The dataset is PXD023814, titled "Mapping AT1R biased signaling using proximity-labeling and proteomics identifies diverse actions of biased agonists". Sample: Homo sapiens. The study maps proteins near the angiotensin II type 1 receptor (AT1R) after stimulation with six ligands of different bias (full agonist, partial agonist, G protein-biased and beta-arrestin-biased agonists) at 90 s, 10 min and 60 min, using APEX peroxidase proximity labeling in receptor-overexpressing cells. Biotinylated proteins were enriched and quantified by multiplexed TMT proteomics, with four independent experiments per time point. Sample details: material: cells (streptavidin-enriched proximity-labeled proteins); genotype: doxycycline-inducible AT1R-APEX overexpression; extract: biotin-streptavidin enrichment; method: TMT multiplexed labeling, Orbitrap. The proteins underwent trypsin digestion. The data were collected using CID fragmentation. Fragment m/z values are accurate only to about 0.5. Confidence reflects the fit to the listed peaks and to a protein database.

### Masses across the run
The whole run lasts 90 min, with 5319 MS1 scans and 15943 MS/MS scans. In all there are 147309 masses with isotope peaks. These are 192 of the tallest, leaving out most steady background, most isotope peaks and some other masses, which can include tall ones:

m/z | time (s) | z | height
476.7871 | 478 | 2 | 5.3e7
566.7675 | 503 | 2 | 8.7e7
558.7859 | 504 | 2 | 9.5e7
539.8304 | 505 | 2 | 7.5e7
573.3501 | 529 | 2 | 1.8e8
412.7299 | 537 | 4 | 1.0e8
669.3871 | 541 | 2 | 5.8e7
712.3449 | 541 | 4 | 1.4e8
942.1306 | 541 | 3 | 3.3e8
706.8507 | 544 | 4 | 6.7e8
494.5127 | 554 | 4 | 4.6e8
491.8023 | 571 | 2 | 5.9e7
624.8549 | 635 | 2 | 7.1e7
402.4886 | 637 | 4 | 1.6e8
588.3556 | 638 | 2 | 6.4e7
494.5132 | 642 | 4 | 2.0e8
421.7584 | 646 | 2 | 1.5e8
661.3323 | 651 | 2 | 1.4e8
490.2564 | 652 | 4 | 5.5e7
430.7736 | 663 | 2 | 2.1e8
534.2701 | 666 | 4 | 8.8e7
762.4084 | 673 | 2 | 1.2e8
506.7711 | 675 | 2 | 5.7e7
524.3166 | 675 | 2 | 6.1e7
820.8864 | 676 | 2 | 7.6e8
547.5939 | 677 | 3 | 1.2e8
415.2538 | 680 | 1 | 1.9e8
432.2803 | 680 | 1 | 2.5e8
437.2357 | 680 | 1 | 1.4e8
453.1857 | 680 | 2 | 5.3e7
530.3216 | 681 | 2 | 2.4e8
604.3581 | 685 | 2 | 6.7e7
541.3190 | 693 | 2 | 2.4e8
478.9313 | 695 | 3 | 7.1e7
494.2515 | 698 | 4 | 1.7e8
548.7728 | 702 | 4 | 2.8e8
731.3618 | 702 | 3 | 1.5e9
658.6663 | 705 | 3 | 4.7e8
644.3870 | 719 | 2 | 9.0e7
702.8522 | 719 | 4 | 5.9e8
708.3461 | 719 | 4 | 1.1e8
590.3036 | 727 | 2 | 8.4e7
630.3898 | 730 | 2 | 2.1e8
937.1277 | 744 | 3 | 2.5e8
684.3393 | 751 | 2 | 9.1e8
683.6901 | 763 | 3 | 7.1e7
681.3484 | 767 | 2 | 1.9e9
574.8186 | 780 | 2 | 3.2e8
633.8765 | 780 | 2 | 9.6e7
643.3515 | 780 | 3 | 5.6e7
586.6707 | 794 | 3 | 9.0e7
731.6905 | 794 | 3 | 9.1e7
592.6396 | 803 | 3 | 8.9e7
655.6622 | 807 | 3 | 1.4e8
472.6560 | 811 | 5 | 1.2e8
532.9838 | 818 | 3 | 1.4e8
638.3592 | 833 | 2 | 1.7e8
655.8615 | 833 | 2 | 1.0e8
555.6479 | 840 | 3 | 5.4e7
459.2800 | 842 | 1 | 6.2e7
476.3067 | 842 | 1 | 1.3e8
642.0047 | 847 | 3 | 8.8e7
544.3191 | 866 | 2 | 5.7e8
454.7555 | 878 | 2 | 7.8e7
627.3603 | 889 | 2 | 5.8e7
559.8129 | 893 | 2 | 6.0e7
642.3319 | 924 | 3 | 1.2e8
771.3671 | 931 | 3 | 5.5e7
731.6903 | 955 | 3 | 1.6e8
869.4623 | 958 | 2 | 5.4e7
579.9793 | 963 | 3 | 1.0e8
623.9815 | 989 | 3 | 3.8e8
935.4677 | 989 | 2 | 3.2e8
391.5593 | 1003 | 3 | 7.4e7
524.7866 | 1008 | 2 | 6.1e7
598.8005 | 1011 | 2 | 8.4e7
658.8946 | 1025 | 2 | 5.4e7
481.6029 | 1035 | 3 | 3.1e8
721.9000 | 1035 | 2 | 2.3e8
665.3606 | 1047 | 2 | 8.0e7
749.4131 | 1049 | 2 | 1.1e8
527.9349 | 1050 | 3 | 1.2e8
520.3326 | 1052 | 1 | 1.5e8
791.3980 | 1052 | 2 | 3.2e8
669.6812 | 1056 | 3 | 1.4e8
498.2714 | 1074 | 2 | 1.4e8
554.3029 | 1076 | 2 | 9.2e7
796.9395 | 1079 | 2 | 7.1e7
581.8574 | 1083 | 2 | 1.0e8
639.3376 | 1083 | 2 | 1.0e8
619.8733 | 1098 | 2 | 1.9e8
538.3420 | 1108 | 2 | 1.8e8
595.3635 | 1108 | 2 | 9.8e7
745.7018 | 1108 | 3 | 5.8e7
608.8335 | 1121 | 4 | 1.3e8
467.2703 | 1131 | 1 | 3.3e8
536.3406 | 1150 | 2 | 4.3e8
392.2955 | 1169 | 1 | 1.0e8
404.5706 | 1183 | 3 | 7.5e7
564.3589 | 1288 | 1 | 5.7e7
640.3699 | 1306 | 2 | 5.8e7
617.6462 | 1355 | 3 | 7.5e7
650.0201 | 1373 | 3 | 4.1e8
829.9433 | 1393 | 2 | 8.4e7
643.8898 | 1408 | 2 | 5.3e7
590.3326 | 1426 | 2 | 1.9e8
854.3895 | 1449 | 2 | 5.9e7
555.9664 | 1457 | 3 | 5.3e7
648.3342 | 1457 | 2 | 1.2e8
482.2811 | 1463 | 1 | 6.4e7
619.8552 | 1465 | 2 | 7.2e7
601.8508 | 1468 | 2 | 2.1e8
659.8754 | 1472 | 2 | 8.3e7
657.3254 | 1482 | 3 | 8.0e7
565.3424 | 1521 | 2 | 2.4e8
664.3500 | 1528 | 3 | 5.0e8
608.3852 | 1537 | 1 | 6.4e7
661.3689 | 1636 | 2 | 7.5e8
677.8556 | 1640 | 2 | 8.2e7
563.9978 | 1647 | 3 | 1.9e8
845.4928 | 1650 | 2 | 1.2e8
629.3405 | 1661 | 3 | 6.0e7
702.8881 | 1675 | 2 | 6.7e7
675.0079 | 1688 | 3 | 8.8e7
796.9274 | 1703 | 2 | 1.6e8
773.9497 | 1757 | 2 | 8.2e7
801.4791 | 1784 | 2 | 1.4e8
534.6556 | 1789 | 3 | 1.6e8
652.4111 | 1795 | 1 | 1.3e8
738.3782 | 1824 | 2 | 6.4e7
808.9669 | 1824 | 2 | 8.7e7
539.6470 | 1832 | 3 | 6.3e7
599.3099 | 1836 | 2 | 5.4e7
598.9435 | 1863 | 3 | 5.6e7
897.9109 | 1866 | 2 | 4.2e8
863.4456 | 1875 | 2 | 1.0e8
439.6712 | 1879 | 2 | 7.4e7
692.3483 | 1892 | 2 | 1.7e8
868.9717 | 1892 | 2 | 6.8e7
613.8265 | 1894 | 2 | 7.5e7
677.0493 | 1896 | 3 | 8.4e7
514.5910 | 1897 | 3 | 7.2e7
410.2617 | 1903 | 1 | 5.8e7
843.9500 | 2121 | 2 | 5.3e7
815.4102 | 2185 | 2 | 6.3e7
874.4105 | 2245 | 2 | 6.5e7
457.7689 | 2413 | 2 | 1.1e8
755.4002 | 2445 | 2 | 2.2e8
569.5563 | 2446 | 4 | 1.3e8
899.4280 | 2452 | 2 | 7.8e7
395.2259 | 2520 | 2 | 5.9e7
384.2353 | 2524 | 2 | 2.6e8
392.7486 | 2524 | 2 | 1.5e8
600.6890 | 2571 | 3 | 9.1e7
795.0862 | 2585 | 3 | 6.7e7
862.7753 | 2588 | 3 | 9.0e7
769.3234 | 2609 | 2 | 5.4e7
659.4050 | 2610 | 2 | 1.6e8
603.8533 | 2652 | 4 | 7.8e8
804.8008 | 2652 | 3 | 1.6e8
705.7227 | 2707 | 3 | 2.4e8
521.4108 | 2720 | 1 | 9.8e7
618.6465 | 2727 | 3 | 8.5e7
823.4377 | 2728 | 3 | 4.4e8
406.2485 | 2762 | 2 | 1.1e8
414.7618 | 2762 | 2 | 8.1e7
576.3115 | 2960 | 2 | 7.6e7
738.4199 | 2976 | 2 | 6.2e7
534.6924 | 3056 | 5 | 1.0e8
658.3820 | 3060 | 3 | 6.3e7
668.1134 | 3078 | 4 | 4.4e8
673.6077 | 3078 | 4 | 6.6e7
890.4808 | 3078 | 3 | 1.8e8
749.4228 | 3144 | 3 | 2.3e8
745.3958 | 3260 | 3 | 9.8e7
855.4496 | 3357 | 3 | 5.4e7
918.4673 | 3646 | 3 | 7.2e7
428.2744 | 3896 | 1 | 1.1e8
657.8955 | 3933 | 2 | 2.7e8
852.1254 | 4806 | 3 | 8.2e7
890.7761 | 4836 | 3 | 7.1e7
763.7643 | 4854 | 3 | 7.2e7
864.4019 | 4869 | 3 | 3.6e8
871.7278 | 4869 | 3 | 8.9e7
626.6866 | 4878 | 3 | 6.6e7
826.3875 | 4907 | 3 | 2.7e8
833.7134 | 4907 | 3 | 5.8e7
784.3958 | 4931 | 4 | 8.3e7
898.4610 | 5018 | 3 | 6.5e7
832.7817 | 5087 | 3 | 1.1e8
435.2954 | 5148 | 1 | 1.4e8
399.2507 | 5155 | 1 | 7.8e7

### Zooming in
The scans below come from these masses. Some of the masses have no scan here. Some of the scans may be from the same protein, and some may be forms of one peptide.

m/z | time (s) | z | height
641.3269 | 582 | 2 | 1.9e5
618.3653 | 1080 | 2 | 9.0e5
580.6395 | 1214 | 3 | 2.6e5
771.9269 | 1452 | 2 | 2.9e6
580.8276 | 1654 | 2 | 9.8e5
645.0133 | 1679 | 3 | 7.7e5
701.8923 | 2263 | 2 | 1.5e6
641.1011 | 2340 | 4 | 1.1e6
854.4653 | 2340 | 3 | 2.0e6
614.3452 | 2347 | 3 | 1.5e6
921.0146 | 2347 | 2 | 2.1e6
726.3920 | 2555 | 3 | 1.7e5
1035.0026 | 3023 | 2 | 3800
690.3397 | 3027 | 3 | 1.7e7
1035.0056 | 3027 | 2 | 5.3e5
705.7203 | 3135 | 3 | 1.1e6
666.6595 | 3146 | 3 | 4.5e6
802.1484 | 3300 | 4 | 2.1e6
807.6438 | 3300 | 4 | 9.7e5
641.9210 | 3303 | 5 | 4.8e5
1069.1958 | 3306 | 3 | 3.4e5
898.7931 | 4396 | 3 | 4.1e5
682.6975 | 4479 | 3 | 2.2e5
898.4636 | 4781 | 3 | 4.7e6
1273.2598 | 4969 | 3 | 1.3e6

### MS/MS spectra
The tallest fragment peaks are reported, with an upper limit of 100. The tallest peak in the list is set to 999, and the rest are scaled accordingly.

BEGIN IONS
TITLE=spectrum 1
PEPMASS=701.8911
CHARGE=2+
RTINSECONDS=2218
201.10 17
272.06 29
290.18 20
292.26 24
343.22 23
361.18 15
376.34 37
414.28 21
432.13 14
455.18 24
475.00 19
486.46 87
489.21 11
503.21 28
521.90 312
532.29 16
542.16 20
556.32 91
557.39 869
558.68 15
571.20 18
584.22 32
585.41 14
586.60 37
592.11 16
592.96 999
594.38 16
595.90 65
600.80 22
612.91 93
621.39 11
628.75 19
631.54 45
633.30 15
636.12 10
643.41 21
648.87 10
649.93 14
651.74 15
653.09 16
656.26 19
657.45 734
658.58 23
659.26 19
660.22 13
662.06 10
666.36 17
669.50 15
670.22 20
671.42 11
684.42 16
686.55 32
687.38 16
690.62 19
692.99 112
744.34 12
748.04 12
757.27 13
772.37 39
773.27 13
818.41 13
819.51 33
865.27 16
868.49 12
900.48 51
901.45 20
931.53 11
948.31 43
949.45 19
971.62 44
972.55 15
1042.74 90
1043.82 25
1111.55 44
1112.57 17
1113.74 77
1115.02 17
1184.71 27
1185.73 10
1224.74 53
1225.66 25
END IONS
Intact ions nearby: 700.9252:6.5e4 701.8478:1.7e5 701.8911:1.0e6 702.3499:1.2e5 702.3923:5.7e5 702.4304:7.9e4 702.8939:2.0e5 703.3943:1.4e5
What each peak is:
290.18,y3 +AEA
503.21,y6 +AAA
772.37,b5
900.48,b6 +Q
971.62,b7 +A
1042.74,b8 +A
1113.74,b9 +A
1184.71,b10 +A
272.06,y3-H2O
343.22,y4-H2O
414.28,y5-H2O
692.99,precursor-H2O++
773.27,b5 13C
901.45,b6 13C
972.55,b7 13C
1043.82,b8 13C
1185.73,b10 13C
ID: (+229.16)-STQLLQAAAAEA, probability 0.90

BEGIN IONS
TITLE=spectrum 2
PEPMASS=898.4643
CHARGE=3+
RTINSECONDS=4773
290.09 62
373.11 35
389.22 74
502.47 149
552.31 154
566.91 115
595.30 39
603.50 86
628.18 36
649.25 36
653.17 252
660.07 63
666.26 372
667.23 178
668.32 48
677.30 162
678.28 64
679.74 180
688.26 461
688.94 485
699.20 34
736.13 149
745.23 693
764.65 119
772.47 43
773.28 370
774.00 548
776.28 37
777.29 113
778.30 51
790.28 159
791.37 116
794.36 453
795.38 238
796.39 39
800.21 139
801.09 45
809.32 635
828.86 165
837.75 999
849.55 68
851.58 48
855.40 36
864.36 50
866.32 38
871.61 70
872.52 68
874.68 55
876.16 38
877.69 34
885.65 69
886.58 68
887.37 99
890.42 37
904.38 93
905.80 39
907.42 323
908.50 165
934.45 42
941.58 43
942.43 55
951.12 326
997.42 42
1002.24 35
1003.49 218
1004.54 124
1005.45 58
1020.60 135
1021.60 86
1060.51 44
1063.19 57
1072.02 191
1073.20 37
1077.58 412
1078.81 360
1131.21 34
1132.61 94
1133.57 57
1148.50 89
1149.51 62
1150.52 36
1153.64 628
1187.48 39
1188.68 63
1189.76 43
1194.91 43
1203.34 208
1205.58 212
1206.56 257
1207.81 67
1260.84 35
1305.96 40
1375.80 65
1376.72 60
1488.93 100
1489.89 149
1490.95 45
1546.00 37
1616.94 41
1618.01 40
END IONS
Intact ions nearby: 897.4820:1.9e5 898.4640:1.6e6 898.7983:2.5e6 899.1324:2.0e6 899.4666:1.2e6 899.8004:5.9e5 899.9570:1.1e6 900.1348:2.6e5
What each peak is:
290.09,y2 +DR
389.22,y3 +V
552.31,y4 +Y
666.26,y5 +N
794.36,y6 +Q
907.42,y7 +L
1020.60,y8 +L
1077.58,y9 +G
1148.50,y10 +A
1205.58,y11 +G
603.50,y11++
660.07,y12++ +L
677.30,b4
790.28,b5 +L
904.38,b6 +N
1003.49,b7 +V
1132.61,b8 +E
566.91,b8++
688.26,b11++ +GDA
745.23,b12++ +L
773.28,b13++ +G
809.32,b14++ +A
837.75,b15++ +G
1072.02,b19++
776.28,y6-H2O
777.29,y6-NH3
890.42,y7-NH3
1060.51,y9-NH3
887.37,b6-NH3
736.13,b12-H2O++
828.86,b15-H2O++ or b15-NH3++
667.23,y5 13C
678.28,b4 13C
778.30,y6-NH3 13C
795.38,y6 13C
908.50,y7 13C
1004.54,b7 13C
1021.60,y8 13C
1133.57,b8 13C
1149.51,y10 13C
ID: (+229.16)-SC(+57.02)TVLNVEGDALGAGLLQNYVDR, probability 0.99

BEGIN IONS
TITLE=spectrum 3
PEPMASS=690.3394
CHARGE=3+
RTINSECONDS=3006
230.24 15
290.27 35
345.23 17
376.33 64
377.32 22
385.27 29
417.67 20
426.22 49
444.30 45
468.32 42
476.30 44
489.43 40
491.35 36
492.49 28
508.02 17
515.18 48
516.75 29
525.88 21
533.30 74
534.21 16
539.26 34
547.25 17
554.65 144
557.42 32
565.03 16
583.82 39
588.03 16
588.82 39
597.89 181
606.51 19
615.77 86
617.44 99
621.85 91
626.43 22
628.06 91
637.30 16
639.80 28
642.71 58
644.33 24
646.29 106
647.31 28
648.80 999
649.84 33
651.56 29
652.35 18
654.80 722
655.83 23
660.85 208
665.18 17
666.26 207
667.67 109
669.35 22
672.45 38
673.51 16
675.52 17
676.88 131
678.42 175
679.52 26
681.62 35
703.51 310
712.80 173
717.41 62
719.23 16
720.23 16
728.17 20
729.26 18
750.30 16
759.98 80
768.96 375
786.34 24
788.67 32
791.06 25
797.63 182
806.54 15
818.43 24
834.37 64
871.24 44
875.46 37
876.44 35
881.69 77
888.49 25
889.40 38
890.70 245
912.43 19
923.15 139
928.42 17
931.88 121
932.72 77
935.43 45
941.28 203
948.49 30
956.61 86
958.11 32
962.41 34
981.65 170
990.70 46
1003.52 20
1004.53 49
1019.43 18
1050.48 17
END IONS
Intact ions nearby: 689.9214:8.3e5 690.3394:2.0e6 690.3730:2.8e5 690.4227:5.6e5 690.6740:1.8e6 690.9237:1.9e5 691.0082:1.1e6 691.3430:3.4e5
What each peak is:
290.27,y3 +TVA
476.30,y4 +W
533.30,y5 +G
646.29,y6 +L
717.41,y7 +A
818.43,y8 +T
875.46,y9 +G
962.41,y10 +S
666.26,b4
834.37,b6 +PA
935.43,b7 +T
554.65,b9++ +DG
597.89,b10++ +S
676.88,b12++ +GT
712.80,b13++ +A
768.96,b14++ +L
797.63,b15++ +G
890.70,b16++ +W
941.28,b17++ +T
617.44,b11-H2O++
703.51,b13-H2O++
931.88,b17-H2O++
981.65,b18-H2O++
534.21,y5 13C
647.31,y6 13C
ID: (+229.16)-YDSAPATDGSGTALGWTVA, probability 0.99

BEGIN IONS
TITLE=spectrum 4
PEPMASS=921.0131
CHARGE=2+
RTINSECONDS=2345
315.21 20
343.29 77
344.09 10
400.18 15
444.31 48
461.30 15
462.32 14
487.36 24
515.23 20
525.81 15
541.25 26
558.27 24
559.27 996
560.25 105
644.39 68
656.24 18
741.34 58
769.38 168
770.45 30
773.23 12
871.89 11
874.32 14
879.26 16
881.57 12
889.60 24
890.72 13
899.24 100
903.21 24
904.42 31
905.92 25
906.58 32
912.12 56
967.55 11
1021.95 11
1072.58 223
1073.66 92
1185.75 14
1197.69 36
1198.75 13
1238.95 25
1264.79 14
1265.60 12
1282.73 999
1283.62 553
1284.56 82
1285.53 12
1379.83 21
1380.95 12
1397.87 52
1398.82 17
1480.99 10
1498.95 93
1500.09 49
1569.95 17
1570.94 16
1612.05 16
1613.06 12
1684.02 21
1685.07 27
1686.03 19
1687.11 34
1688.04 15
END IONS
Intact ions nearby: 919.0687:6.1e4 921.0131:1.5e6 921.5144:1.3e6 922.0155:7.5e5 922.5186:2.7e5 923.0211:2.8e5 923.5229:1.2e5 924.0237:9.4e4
What each peak is:
644.39,y6
1072.58,y10
1282.73,y12 +PI
1397.87,y13 +D
444.31,b2 +(+229.16)-LT
559.27,b3 +D
769.38,b5 +PI
967.55,b7 +PT
1197.69,b9 +TE
1379.83,y13-H2O
541.25,b3-H2O
1498.95,b12 or y14
912.12,precursor-H2O++
560.25,b3 13C
770.45,b5 13C
1073.66,y10 13C
1198.75,b9 13C
1283.62,y12 13C
1380.95,y13-H2O 13C
1398.82,y13 13C
ID: (+229.16)-LTDPIPTTETSIAPR, probability 0.99

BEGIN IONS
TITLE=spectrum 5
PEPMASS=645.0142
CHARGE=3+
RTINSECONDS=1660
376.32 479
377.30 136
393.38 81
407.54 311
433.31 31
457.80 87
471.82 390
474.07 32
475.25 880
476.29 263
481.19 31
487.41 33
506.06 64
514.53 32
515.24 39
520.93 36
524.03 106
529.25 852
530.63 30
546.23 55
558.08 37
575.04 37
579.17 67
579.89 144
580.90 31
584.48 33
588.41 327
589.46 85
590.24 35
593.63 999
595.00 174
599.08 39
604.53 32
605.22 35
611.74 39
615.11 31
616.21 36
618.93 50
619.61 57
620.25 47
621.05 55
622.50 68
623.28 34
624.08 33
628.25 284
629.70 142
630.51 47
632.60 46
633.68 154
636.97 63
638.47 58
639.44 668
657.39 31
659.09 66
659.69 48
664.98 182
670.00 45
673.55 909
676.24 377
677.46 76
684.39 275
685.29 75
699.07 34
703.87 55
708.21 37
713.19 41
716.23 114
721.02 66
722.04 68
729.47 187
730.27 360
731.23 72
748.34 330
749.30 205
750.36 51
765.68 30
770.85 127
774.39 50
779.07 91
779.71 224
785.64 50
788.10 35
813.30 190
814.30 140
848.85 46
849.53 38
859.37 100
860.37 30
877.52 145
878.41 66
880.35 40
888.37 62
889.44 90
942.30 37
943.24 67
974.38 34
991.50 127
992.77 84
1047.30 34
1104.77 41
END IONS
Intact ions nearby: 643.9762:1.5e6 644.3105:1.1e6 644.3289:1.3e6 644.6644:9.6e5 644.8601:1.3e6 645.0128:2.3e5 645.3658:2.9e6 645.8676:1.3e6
What each peak is:
376.32,y1 +K(+229.16)
475.25,y2 +V
588.41,y3 +I
748.34,y4 +C(+57.02)
877.52,y5 +E
991.50,y6 +N
629.70,y8++ +HE
529.25,b3 +(+229.16)-EGL
676.24,b4 +F
813.30,b5 +H
407.54,b5++
471.82,b6++ +E
593.63,b8++ +NE
673.55,b9++ +C(+57.02)
859.37,y5-H2O
730.27,b10++ or y4-H2O
779.07,y11-H2O++ or b11++
377.30,y1 13C
476.29,y2 13C
589.46,y3 13C
749.30,y4 13C
878.41,y5 13C
ID: (+229.16)-EGLFHENEC(+57.02)IVK(+229.16), probability 0.99

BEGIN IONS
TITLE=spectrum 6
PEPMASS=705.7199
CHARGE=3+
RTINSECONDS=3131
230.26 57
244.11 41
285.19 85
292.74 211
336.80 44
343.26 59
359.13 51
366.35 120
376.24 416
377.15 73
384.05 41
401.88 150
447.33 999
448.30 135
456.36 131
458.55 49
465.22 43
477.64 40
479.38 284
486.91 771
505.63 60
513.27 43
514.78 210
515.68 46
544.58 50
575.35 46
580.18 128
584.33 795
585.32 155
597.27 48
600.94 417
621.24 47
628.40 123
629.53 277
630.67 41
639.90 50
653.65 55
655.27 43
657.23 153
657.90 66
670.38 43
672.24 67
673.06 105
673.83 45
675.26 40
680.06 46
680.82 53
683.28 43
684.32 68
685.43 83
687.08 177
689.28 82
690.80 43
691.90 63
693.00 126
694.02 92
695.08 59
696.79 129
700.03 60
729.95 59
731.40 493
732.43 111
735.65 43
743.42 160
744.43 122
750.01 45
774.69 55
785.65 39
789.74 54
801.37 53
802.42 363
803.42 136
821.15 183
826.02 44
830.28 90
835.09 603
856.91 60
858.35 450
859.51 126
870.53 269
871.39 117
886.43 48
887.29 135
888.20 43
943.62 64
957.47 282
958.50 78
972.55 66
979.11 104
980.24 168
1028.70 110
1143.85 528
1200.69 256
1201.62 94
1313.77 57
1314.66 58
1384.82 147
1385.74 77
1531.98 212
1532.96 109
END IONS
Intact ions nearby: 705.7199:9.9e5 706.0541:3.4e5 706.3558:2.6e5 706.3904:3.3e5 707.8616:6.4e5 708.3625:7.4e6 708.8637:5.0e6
What each peak is:
376.24,y1 +K(+229.16)
447.33,y2 +A
584.33,y3 +H
292.74,y3++
731.40,y4 +F
366.35,y4++
802.42,y5 +A
401.88,y5++
972.55,y7 +GL
486.91,y7++
580.18,y9++ +AD
629.53,y10++ +V
687.08,y11++ +D
887.29,y15++
343.26,b1 +(+229.16)-L
456.36,b2 +L
513.27,b3 +G
628.40,b4 +D
743.42,b5 +D
858.35,b6 +D
957.47,b7 +V
479.38,b7++
514.78,b8++ +A
1200.69,b10 +DG
600.94,b10++
1313.77,b11 +L
657.23,b11++
1384.82,b12 +A
693.00,b12++
835.09,b14++ +FH
870.53,b15++ +A
377.15,y1 13C
448.30,y2 13C
585.32,y3 13C
732.43,y4 13C
803.42,y5 13C
859.51,b6 13C
958.50,b7 13C
1201.62,b10 13C
1314.66,b11 13C
1385.74,b12 13C
ID: (+229.16)-LLGDDDVADGLAFHAK(+229.16), probability 0.99

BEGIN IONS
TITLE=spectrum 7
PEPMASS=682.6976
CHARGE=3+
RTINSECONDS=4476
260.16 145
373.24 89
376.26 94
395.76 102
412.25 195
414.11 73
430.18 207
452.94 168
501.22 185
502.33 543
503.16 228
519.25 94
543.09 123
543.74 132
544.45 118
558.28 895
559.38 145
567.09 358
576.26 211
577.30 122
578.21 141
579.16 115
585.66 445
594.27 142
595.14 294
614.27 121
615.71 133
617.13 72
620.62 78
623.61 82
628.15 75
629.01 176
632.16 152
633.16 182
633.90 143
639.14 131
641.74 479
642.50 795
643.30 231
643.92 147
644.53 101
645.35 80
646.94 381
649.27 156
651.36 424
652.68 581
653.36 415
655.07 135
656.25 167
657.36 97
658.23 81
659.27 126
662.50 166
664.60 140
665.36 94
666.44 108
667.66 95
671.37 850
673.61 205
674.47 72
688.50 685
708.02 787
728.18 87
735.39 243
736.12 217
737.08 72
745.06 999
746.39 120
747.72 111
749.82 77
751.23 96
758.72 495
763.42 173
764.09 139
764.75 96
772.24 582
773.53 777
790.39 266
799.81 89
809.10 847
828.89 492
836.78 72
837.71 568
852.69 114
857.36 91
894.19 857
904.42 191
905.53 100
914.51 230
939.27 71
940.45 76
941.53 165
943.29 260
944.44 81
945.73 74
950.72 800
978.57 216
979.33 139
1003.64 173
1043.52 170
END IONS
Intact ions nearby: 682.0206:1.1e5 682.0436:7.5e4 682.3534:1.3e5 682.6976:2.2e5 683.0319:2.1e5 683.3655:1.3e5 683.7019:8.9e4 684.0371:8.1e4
Relative to scan 2, this peptide measures about 647.30 Da lighter. Recurring here: that scan's b5, b6, b7, b11++, b12++, b13++, b14++ and b15++. Shifted by that mass: scan 2's y7 to 260.16 (y2 here), y8 to 373.24 (y3 here), y9 to 430.18 (y4 here), y10 to 501.22 (y5 here), y11 to 558.28 (y6 here).
What each peak is:
260.16,y2 +LQ
373.24,y3 +L
430.18,y4 +G
501.22,y5 +A
558.28,y6 +G
671.37,y7 +L
857.36,y9 +DA
914.51,y10 +G
1043.52,y11 +E
578.21,b3 +(+229.16)-SC(+57.02)T
790.39,b5 +VL
904.42,b6 +N
1003.64,b7 +V
652.68,b10++ +EGD
688.50,b11++ +A
745.06,b12++ +L
773.53,b13++ +G
809.10,b14++ +A
837.71,b15++ +G
894.19,b16++ +L
950.72,b17++ +L
412.25,y4-H2O
659.27,b4-H2O
559.38,y6 13C
905.53,b6 13C
ID: (+229.16)-SC(+57.02)TVLNVEGDALGAGLLQ, probability 0.90

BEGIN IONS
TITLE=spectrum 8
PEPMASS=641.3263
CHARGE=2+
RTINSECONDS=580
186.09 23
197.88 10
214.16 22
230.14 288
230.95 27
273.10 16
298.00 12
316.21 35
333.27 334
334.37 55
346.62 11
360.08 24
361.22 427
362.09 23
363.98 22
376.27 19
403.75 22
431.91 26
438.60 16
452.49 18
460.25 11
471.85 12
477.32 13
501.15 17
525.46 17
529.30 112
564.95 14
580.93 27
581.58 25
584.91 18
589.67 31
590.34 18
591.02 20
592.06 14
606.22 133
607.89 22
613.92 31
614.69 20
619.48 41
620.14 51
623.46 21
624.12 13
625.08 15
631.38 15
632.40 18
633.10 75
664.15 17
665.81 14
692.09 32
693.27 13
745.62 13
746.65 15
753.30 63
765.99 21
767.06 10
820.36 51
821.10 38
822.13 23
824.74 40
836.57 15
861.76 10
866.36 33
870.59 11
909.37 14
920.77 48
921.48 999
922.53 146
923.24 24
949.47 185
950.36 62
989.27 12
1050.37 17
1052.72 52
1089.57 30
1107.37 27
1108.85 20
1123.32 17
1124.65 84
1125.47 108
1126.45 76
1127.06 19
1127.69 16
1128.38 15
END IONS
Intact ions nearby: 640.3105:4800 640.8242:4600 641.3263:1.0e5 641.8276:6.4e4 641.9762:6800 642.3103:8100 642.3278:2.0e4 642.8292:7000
What each peak is:
753.30,y6
921.48,y8 +PA
361.22,b1 +(+229.16)-M
529.30,b3 +PA
820.36,b5 +YQ
949.47,b6 +E
1107.37,b8 +TG
214.16,y2-H2O
316.21,y3-NH3
1089.57,b8-H2O
333.27,y3 or a1
362.09,b1 13C
922.53,y8 13C
950.36,b6 13C
ID: (+229.16)-MPAYQETGR, probability 0.99

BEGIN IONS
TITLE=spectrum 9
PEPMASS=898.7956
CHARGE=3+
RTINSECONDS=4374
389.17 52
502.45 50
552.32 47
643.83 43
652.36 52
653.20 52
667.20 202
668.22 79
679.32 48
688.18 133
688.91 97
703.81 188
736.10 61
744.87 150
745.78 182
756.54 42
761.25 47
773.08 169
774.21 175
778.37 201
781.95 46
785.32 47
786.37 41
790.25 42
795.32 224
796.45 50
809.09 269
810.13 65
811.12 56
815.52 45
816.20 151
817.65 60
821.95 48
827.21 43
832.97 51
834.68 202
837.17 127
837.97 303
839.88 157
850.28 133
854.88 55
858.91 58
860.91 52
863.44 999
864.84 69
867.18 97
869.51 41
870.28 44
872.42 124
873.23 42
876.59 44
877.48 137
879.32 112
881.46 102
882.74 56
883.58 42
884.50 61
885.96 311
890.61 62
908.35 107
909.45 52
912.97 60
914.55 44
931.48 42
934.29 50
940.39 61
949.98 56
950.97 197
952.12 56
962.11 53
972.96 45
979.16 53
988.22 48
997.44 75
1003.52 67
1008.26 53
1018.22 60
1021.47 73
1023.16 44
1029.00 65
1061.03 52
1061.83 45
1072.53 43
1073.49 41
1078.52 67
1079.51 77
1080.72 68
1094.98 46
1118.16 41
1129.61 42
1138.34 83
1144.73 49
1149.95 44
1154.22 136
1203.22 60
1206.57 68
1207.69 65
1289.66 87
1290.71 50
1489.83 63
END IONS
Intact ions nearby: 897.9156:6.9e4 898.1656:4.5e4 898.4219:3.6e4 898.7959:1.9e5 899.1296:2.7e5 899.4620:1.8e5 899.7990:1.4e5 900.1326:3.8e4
Against scan 2, this peptide measures about 0.99 Da heavier. The peaks in common include that scan's b5, b11++, b14++, y3 and y4.
What each peak is:
389.17,y3 +VDR
552.32,y4 +Y
667.20,y5 +N(+0.98)
795.32,y6 +Q
908.35,y7 +L
1021.47,y8 +L
1078.52,y9 +G
1206.57,y11 +GA
781.95,y15++
790.25,b5
688.18,b11++
809.09,b14++ +LGA
950.97,b17++ +GLL
778.37,y6-NH3
773.08,y15-H2O++ or b13++
837.17,b15++ or y16-H2O++
668.22,y5 13C
796.45,y6 13C
909.45,y7 13C
1207.69,y11 13C
ID: (+229.16)-SC(+57.02)TVLNVEGDALGAGLLQN(+0.98)YVDR, probability 0.95

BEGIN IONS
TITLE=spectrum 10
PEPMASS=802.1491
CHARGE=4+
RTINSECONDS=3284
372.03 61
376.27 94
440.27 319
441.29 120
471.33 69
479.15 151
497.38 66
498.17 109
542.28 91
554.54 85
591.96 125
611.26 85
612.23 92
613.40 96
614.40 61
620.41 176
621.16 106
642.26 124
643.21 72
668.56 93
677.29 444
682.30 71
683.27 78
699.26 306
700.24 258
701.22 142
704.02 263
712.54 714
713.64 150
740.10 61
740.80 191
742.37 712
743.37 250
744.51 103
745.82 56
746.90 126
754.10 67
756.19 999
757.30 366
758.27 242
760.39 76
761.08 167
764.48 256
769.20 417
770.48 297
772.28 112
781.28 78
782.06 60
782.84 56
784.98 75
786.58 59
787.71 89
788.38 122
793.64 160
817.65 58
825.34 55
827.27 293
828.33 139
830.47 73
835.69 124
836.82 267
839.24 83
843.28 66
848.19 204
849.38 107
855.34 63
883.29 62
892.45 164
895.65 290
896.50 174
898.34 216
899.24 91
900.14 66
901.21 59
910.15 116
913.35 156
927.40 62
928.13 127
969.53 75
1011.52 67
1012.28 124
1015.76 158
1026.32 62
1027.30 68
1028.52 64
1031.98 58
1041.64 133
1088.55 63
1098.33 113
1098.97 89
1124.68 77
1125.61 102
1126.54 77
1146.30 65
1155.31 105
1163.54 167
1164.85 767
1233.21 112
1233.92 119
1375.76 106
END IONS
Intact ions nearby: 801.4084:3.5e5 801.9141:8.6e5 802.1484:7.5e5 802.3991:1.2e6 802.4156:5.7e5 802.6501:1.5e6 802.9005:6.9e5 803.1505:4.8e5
What each peak is:
479.15,y4
642.26,y5 +Y
699.26,y6 +G
756.19,y7 +G
827.27,y8 +A
898.34,y9 +A
1026.32,y11 +GA
927.40,y19++
471.33,b3 +(+229.16)-GLA
542.28,b4 +A
613.40,b5 +A
742.37,b6 +E
1011.52,b9 +PTA
1125.61,b10 +N
712.54,b14++
848.19,b17++ +LAS
682.30,y6-NH3
1031.98,y22-H2O++
895.65,b18-H2O++
743.37,b6 13C
757.30,y7 13C
828.33,y8 13C
899.24,y9 13C
1126.54,b10 13C
ID: (+229.16)-GLAAAEPTANGGLALASIEDQGAAAGGYC(+57.02)GSR, probability 0.99

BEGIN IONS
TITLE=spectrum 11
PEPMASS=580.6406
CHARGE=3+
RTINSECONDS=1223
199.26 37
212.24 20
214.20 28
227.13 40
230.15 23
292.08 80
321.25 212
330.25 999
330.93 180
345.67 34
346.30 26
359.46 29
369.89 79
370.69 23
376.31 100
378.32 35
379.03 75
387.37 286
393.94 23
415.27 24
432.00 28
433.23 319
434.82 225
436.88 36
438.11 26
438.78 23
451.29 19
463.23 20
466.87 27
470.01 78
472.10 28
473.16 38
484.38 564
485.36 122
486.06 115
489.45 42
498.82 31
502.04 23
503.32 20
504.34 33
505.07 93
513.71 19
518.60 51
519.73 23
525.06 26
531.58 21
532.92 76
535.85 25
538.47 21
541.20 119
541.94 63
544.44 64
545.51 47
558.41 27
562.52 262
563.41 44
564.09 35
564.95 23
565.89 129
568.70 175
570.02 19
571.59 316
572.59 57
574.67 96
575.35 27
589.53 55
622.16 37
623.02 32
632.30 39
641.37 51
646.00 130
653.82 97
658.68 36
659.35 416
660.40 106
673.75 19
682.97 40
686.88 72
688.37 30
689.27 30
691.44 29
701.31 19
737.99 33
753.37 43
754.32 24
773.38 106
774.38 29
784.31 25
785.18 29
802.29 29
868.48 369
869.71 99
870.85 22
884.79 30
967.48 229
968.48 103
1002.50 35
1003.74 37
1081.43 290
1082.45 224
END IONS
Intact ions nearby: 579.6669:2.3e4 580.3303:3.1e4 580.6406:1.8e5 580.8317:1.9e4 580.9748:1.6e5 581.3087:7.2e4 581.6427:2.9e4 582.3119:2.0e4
What each peak is:
376.31,y1 +K(+229.16)
433.23,y2 +G
562.52,y3 +E
659.35,y4 +P
330.25,y4++
773.38,y5 +N
387.37,y5++
622.16,b3 +(+229.16)-TYQ
753.37,b4 +M
868.48,b5 +D
434.82,b5++
967.48,b6 +V
484.38,b6++
1081.43,b7 +N
541.20,b7++
641.37,y4-H2O
574.67,precursor-H2O+++
563.41,y3 13C
660.40,y4 13C
754.32,b4 13C
774.38,y5 13C
968.48,b6 13C
1082.45,b7 13C
ID: (+229.16)-TYQMDVNPEGK(+229.16), probability 0.99

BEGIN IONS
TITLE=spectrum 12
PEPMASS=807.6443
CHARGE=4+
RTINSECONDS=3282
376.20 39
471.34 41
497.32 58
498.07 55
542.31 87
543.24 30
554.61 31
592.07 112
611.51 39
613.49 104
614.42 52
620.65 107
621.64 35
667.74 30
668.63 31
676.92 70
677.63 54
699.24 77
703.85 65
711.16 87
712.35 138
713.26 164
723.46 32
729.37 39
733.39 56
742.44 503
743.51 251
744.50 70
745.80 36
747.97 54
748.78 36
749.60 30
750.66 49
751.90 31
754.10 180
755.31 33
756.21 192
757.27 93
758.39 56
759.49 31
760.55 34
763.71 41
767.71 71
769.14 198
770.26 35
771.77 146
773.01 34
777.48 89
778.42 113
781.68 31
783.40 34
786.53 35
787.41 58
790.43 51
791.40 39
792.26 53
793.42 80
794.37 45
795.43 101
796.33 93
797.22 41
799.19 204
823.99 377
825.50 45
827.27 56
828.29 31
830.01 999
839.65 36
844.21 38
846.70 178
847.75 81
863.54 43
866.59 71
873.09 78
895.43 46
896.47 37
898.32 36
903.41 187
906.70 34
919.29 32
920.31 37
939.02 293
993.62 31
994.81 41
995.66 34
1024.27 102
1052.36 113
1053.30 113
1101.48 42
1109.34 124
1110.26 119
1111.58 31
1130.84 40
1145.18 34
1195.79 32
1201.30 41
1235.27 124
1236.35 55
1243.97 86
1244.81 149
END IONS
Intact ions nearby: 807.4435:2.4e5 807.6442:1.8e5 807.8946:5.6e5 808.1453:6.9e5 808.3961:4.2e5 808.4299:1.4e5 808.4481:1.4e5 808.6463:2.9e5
What each peak is:
699.24,y6
756.21,y7 +G
827.27,y8 +A
898.32,y9 +A
846.70,y17++
1052.36,y22++
1109.34,y23++ +N
1243.97,y26++ +PTA
471.34,b3 +(+229.16)-GLA
542.31,b4 +A
613.49,b5 +A
742.44,b6 +E
592.07,b11++
769.14,b15++
795.43,b16-H2O++
543.24,b4 13C
614.42,b5 13C
743.51,b6 13C
757.27,y7 13C
828.29,y8 13C
ID: (+229.16)-GLAAAEPTANGGLALASIEDQGAAAGGYC(+57.02)GSR, carrying a sodium ion in place of a proton (+21.982 Da) at an undetermined site, probability 0.40; else something else, probability 0.60

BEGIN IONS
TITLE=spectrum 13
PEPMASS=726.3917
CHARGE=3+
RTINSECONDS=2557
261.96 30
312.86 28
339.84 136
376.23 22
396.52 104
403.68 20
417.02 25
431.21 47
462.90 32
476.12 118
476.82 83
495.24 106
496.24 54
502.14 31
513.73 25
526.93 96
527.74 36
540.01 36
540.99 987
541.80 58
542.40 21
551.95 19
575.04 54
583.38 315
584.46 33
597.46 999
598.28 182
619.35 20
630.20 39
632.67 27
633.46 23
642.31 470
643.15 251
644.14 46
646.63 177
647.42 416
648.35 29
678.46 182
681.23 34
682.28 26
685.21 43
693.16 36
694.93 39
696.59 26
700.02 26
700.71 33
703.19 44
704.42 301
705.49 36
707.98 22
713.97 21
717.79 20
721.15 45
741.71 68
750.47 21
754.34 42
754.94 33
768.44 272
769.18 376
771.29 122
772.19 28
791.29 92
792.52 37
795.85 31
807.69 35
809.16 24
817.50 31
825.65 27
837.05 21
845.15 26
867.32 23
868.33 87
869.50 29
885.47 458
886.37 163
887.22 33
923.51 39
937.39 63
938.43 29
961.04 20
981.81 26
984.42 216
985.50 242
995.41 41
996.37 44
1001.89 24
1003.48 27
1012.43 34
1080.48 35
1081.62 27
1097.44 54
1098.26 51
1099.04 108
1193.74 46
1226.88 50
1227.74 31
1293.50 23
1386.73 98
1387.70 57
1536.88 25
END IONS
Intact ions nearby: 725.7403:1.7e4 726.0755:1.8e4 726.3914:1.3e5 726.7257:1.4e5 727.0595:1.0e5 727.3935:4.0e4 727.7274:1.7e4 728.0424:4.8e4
What each peak is:
642.31,y5
771.29,y6 +E
885.47,y7 +N
984.42,y8 +V
1097.44,y9 +I
1386.73,y11 +C(+57.02)E
750.47,y12++ +L
678.46,b4
339.84,b4++
791.29,b5 +L
396.52,b5++
476.12,b6++ +C(+57.02)
1080.48,b7 +E
540.99,b7++
1193.74,b8 +I
597.46,b8++
646.63,b9++ +V
768.44,b11++ +NE
754.34,y6-NH3
868.33,y7-NH3
643.15,y5 13C
772.19,y6 13C
869.50,y7-NH3 13C
886.37,y7 13C
1081.62,b7 13C
1387.70,y11 13C
ID: (+229.16)-PTIHLC(+57.02)EIVNEPQLER, probability 0.99

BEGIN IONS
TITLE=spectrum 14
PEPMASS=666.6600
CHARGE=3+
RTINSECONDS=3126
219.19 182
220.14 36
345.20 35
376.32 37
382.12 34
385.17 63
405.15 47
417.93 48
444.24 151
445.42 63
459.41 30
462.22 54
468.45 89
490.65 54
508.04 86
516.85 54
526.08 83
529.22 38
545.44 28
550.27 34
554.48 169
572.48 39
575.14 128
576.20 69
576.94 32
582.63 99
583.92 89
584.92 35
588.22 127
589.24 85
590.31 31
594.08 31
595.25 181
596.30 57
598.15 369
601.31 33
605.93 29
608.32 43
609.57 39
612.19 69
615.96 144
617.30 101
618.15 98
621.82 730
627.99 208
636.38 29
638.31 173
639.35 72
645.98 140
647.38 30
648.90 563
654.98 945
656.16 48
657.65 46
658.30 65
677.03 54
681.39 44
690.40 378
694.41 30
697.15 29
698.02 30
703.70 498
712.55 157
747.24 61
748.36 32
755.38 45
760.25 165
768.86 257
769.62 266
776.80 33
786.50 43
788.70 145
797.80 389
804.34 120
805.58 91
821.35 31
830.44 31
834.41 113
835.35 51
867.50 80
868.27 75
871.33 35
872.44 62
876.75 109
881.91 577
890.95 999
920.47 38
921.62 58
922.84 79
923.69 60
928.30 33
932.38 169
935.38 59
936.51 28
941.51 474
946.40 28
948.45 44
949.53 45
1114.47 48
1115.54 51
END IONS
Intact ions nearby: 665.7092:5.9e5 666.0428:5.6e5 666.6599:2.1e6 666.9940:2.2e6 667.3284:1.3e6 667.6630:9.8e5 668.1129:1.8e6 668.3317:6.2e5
Against scan 3, the neutral mass is about 71.04 Da lighter. Shared peaks include that scan's b6, b7, b9++, b10++, b13++, b14++ and b15++. Moved by the same mass: scan 3's b4 to 595.25 (b3 here), y3 to 219.19 (y2 here), y4 to 405.15 (y3 here), y5 to 462.22 (y4 here), y6 to 575.14 (y5 here).
What each peak is:
219.19,y2 +TV
405.15,y3 +W
462.22,y4 +G
575.14,y5 +L
747.24,y7 +TA
804.34,y8 +G
948.45,y10 +GS
508.04,b2 +(+229.16)-YD
595.25,b3 +S
834.41,b6 +APA
935.38,b7 +T
554.48,b9++ +DG
598.15,b10++ +S
712.55,b13++ +GTA
768.86,b14++ +L
797.80,b15++ +G
444.24,y4-H2O
617.30,b11-H2O++
638.31,a4
445.42,y4-H2O 13C
596.30,b3 13C
748.36,y7 13C
835.35,b6 13C
936.51,b7 13C
ID: (+229.16)-YDSAPATDGSGTALGWTV, probability 0.90

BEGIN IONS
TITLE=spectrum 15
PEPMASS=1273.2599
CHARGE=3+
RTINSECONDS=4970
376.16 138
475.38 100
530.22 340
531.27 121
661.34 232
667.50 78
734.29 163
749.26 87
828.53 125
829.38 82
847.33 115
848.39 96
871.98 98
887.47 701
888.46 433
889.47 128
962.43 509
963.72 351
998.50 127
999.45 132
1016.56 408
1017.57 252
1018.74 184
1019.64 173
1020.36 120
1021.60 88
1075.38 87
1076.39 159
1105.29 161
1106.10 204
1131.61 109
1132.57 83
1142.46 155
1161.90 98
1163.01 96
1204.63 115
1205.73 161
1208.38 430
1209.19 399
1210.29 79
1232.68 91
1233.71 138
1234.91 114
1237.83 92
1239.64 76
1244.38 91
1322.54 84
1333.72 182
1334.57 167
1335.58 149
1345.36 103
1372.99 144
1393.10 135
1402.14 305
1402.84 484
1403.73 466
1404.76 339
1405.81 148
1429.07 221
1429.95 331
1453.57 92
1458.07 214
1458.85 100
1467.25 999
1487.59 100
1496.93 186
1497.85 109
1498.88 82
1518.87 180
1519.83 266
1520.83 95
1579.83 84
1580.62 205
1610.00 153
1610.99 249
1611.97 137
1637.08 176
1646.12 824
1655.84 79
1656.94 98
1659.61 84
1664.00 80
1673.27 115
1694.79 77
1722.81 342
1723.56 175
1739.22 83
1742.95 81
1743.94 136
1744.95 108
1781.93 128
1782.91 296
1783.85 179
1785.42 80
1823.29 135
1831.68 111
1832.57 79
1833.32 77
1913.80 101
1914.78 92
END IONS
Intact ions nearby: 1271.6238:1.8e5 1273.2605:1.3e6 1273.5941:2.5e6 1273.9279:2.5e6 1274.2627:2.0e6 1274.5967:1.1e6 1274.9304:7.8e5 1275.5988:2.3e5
What each peak is:
376.16,y1 +K(+229.16)
475.38,y2 +V
661.34,y3 +W
887.47,y5 +PE
1016.56,y6 +E
1131.61,y7 +D
1232.68,y8 +T
1655.84,y12
828.53,y12++
1076.39,y16++
1105.29,y17++ +G
1429.07,y22++
530.22,b3 +(+229.16)-NAD
734.29,b5 +GF
847.33,b6 +I
962.43,b7 +D
1075.38,b8 +L
1204.63,b9 +E
1333.72,b10 +E
667.50,b10++
1781.93,b14
1208.38,b19++
998.50,y6-H2O
999.45,y6-NH3
871.98,y13++ or y20+++
531.27,b3 13C
888.46,y5 13C
1017.57,y6 13C
1132.57,y7 13C
1334.57,b10 13C
1656.94,y12 13C
ID: (+229.16)-NADGFIDLEEYIGDMYSHDGNTDEPEWVK(+229.16), probability 0.99

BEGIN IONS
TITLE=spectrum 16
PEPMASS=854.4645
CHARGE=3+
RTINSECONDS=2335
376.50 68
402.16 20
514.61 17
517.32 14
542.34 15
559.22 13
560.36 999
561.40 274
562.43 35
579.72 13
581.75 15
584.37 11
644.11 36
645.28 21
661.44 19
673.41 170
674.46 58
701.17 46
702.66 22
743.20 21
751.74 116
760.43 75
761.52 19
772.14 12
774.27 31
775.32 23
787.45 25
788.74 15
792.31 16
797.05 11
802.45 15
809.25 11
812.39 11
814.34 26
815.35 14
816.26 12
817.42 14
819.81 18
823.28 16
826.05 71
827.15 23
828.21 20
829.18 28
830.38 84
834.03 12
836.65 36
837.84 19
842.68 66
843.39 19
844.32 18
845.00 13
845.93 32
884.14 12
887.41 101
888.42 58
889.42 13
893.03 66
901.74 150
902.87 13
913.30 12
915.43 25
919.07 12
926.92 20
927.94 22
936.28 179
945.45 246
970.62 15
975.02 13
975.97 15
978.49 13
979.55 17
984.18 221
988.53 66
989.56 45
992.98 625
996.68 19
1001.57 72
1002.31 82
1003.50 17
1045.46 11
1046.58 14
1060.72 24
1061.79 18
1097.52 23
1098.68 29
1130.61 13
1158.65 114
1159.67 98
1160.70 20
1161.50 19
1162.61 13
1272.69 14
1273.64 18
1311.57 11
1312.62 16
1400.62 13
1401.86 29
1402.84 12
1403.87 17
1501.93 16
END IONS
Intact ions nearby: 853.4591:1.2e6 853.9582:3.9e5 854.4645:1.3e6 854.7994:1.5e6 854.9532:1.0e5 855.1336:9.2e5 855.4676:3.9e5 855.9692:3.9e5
What each peak is:
560.36,y3 +PSK(+229.16)
673.41,y4 +L
760.43,y5 +S
787.45,y13++
402.16,b2 +(+229.16)-AT
774.27,b6
887.41,b7 +L
988.53,b8 +T
1158.65,b10 +GI
751.74,b13++ +NQT
901.74,b16++ +GDQ
1001.57,b18++ +SL
992.98,b18-H2O++
945.45,y16++ or b17++
561.40,y3 13C
674.46,y4 13C
761.52,y5 13C
989.56,b8 13C
1159.67,b10 13C
ID: (+229.16)-ATDGVTLTGINQTGDQSLPSK(+229.16), probability 0.90

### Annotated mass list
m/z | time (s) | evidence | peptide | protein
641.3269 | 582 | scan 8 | (+229.16)-MPAYQETGR | PARD3B (or a close relative)
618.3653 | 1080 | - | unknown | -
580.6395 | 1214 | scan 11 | (+229.16)-TYQMDVNPEGK(+229.16) | EGFR
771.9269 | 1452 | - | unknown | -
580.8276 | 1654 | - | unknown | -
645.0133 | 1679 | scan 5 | (+229.16)-EGLFHENEC(+57.02)IVK(+229.16) | PARD3B (or a close relative)
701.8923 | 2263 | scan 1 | (+229.16)-STQLLQAAAAEA | AAK1
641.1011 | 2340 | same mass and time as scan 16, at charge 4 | (+229.16)-ATDGVTLTGINQTGDQSLPSK(+229.16) | -
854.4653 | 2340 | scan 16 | (+229.16)-ATDGVTLTGINQTGDQSLPSK(+229.16) | -
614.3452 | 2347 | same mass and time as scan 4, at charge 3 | (+229.16)-LTDPIPTTETSIAPR | AAK1
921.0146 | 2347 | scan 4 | (+229.16)-LTDPIPTTETSIAPR | AAK1
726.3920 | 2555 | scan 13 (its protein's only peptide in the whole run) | (+229.16)-PTIHLC(+57.02)EIVNEPQLER | BIRC6 (rests on one peptide)
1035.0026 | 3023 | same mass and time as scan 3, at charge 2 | (+229.16)-YDSAPATDGSGTALGWTVA | Streptavidin (P22629) of Streptomyces avidinii, a contaminant
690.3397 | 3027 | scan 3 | (+229.16)-YDSAPATDGSGTALGWTVA | Streptavidin (P22629) of Streptomyces avidinii, a contaminant
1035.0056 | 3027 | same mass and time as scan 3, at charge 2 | (+229.16)-YDSAPATDGSGTALGWTVA | Streptavidin (P22629) of Streptomyces avidinii, a contaminant
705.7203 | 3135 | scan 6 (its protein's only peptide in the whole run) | (+229.16)-LLGDDDVADGLAFHAK(+229.16) | WDR62 (rests on one peptide)
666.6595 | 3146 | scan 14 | (+229.16)-YDSAPATDGSGTALGWTV | Streptavidin (P22629) of Streptomyces avidinii, a contaminant
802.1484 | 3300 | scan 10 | (+229.16)-GLAAAEPTANGGLALASIEDQGAAAGGYC(+57.02)GSR | SLC1A5
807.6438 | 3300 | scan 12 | (+229.16)-GLAAAEPTANGGLALASIEDQGAAAGGYC(+57.02)GSR with a sodium ion in place of a proton (+21.982 Da); the site is not settled (only a guess) | SLC1A5, if the peptide is right
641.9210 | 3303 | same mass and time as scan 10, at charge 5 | (+229.16)-GLAAAEPTANGGLALASIEDQGAAAGGYC(+57.02)GSR | SLC1A5
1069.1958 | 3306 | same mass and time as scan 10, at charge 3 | (+229.16)-GLAAAEPTANGGLALASIEDQGAAAGGYC(+57.02)GSR | SLC1A5
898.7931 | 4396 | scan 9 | (+229.16)-SC(+57.02)TVLNVEGDALGAGLLQN(+0.98)YVDR | SLC1A5
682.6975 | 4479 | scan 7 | (+229.16)-SC(+57.02)TVLNVEGDALGAGLLQ | SLC1A5
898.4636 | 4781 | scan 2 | (+229.16)-SC(+57.02)TVLNVEGDALGAGLLQNYVDR | SLC1A5
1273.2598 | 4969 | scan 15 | (+229.16)-NADGFIDLEEYIGDMYSHDGNTDEPEWVK(+229.16) | CALU

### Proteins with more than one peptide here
- Scans 1 and 4: 2 peptides of AP2-associated protein kinase 1 (AAK1, Q2M2I8). These scans cover residues 353-367 and 652-663 of its 961 residues.
- Scans 2, 7, 9 and 10: 3 peptides of Neutral amino acid transporter B(0) (SLC1A5, Q15758). These scans cover residues 11-42 and 466-488 of its 541 residues. Scan 12 may belong here too.
- Scans 3 and 14: 2 peptides of Streptavidin (P22629, Streptomyces avidinii), a common contaminant. These scans cover residues 84-102 of its 183 residues.
- Scans 5 and 8: 2 peptides of Isoform 3 of Partitioning defective 3 homolog B (PARD3B, Q8TEW8-3). These scans cover residues 245-256 and 1100-1108 of its 1136 residues. Each could also come from a close relative.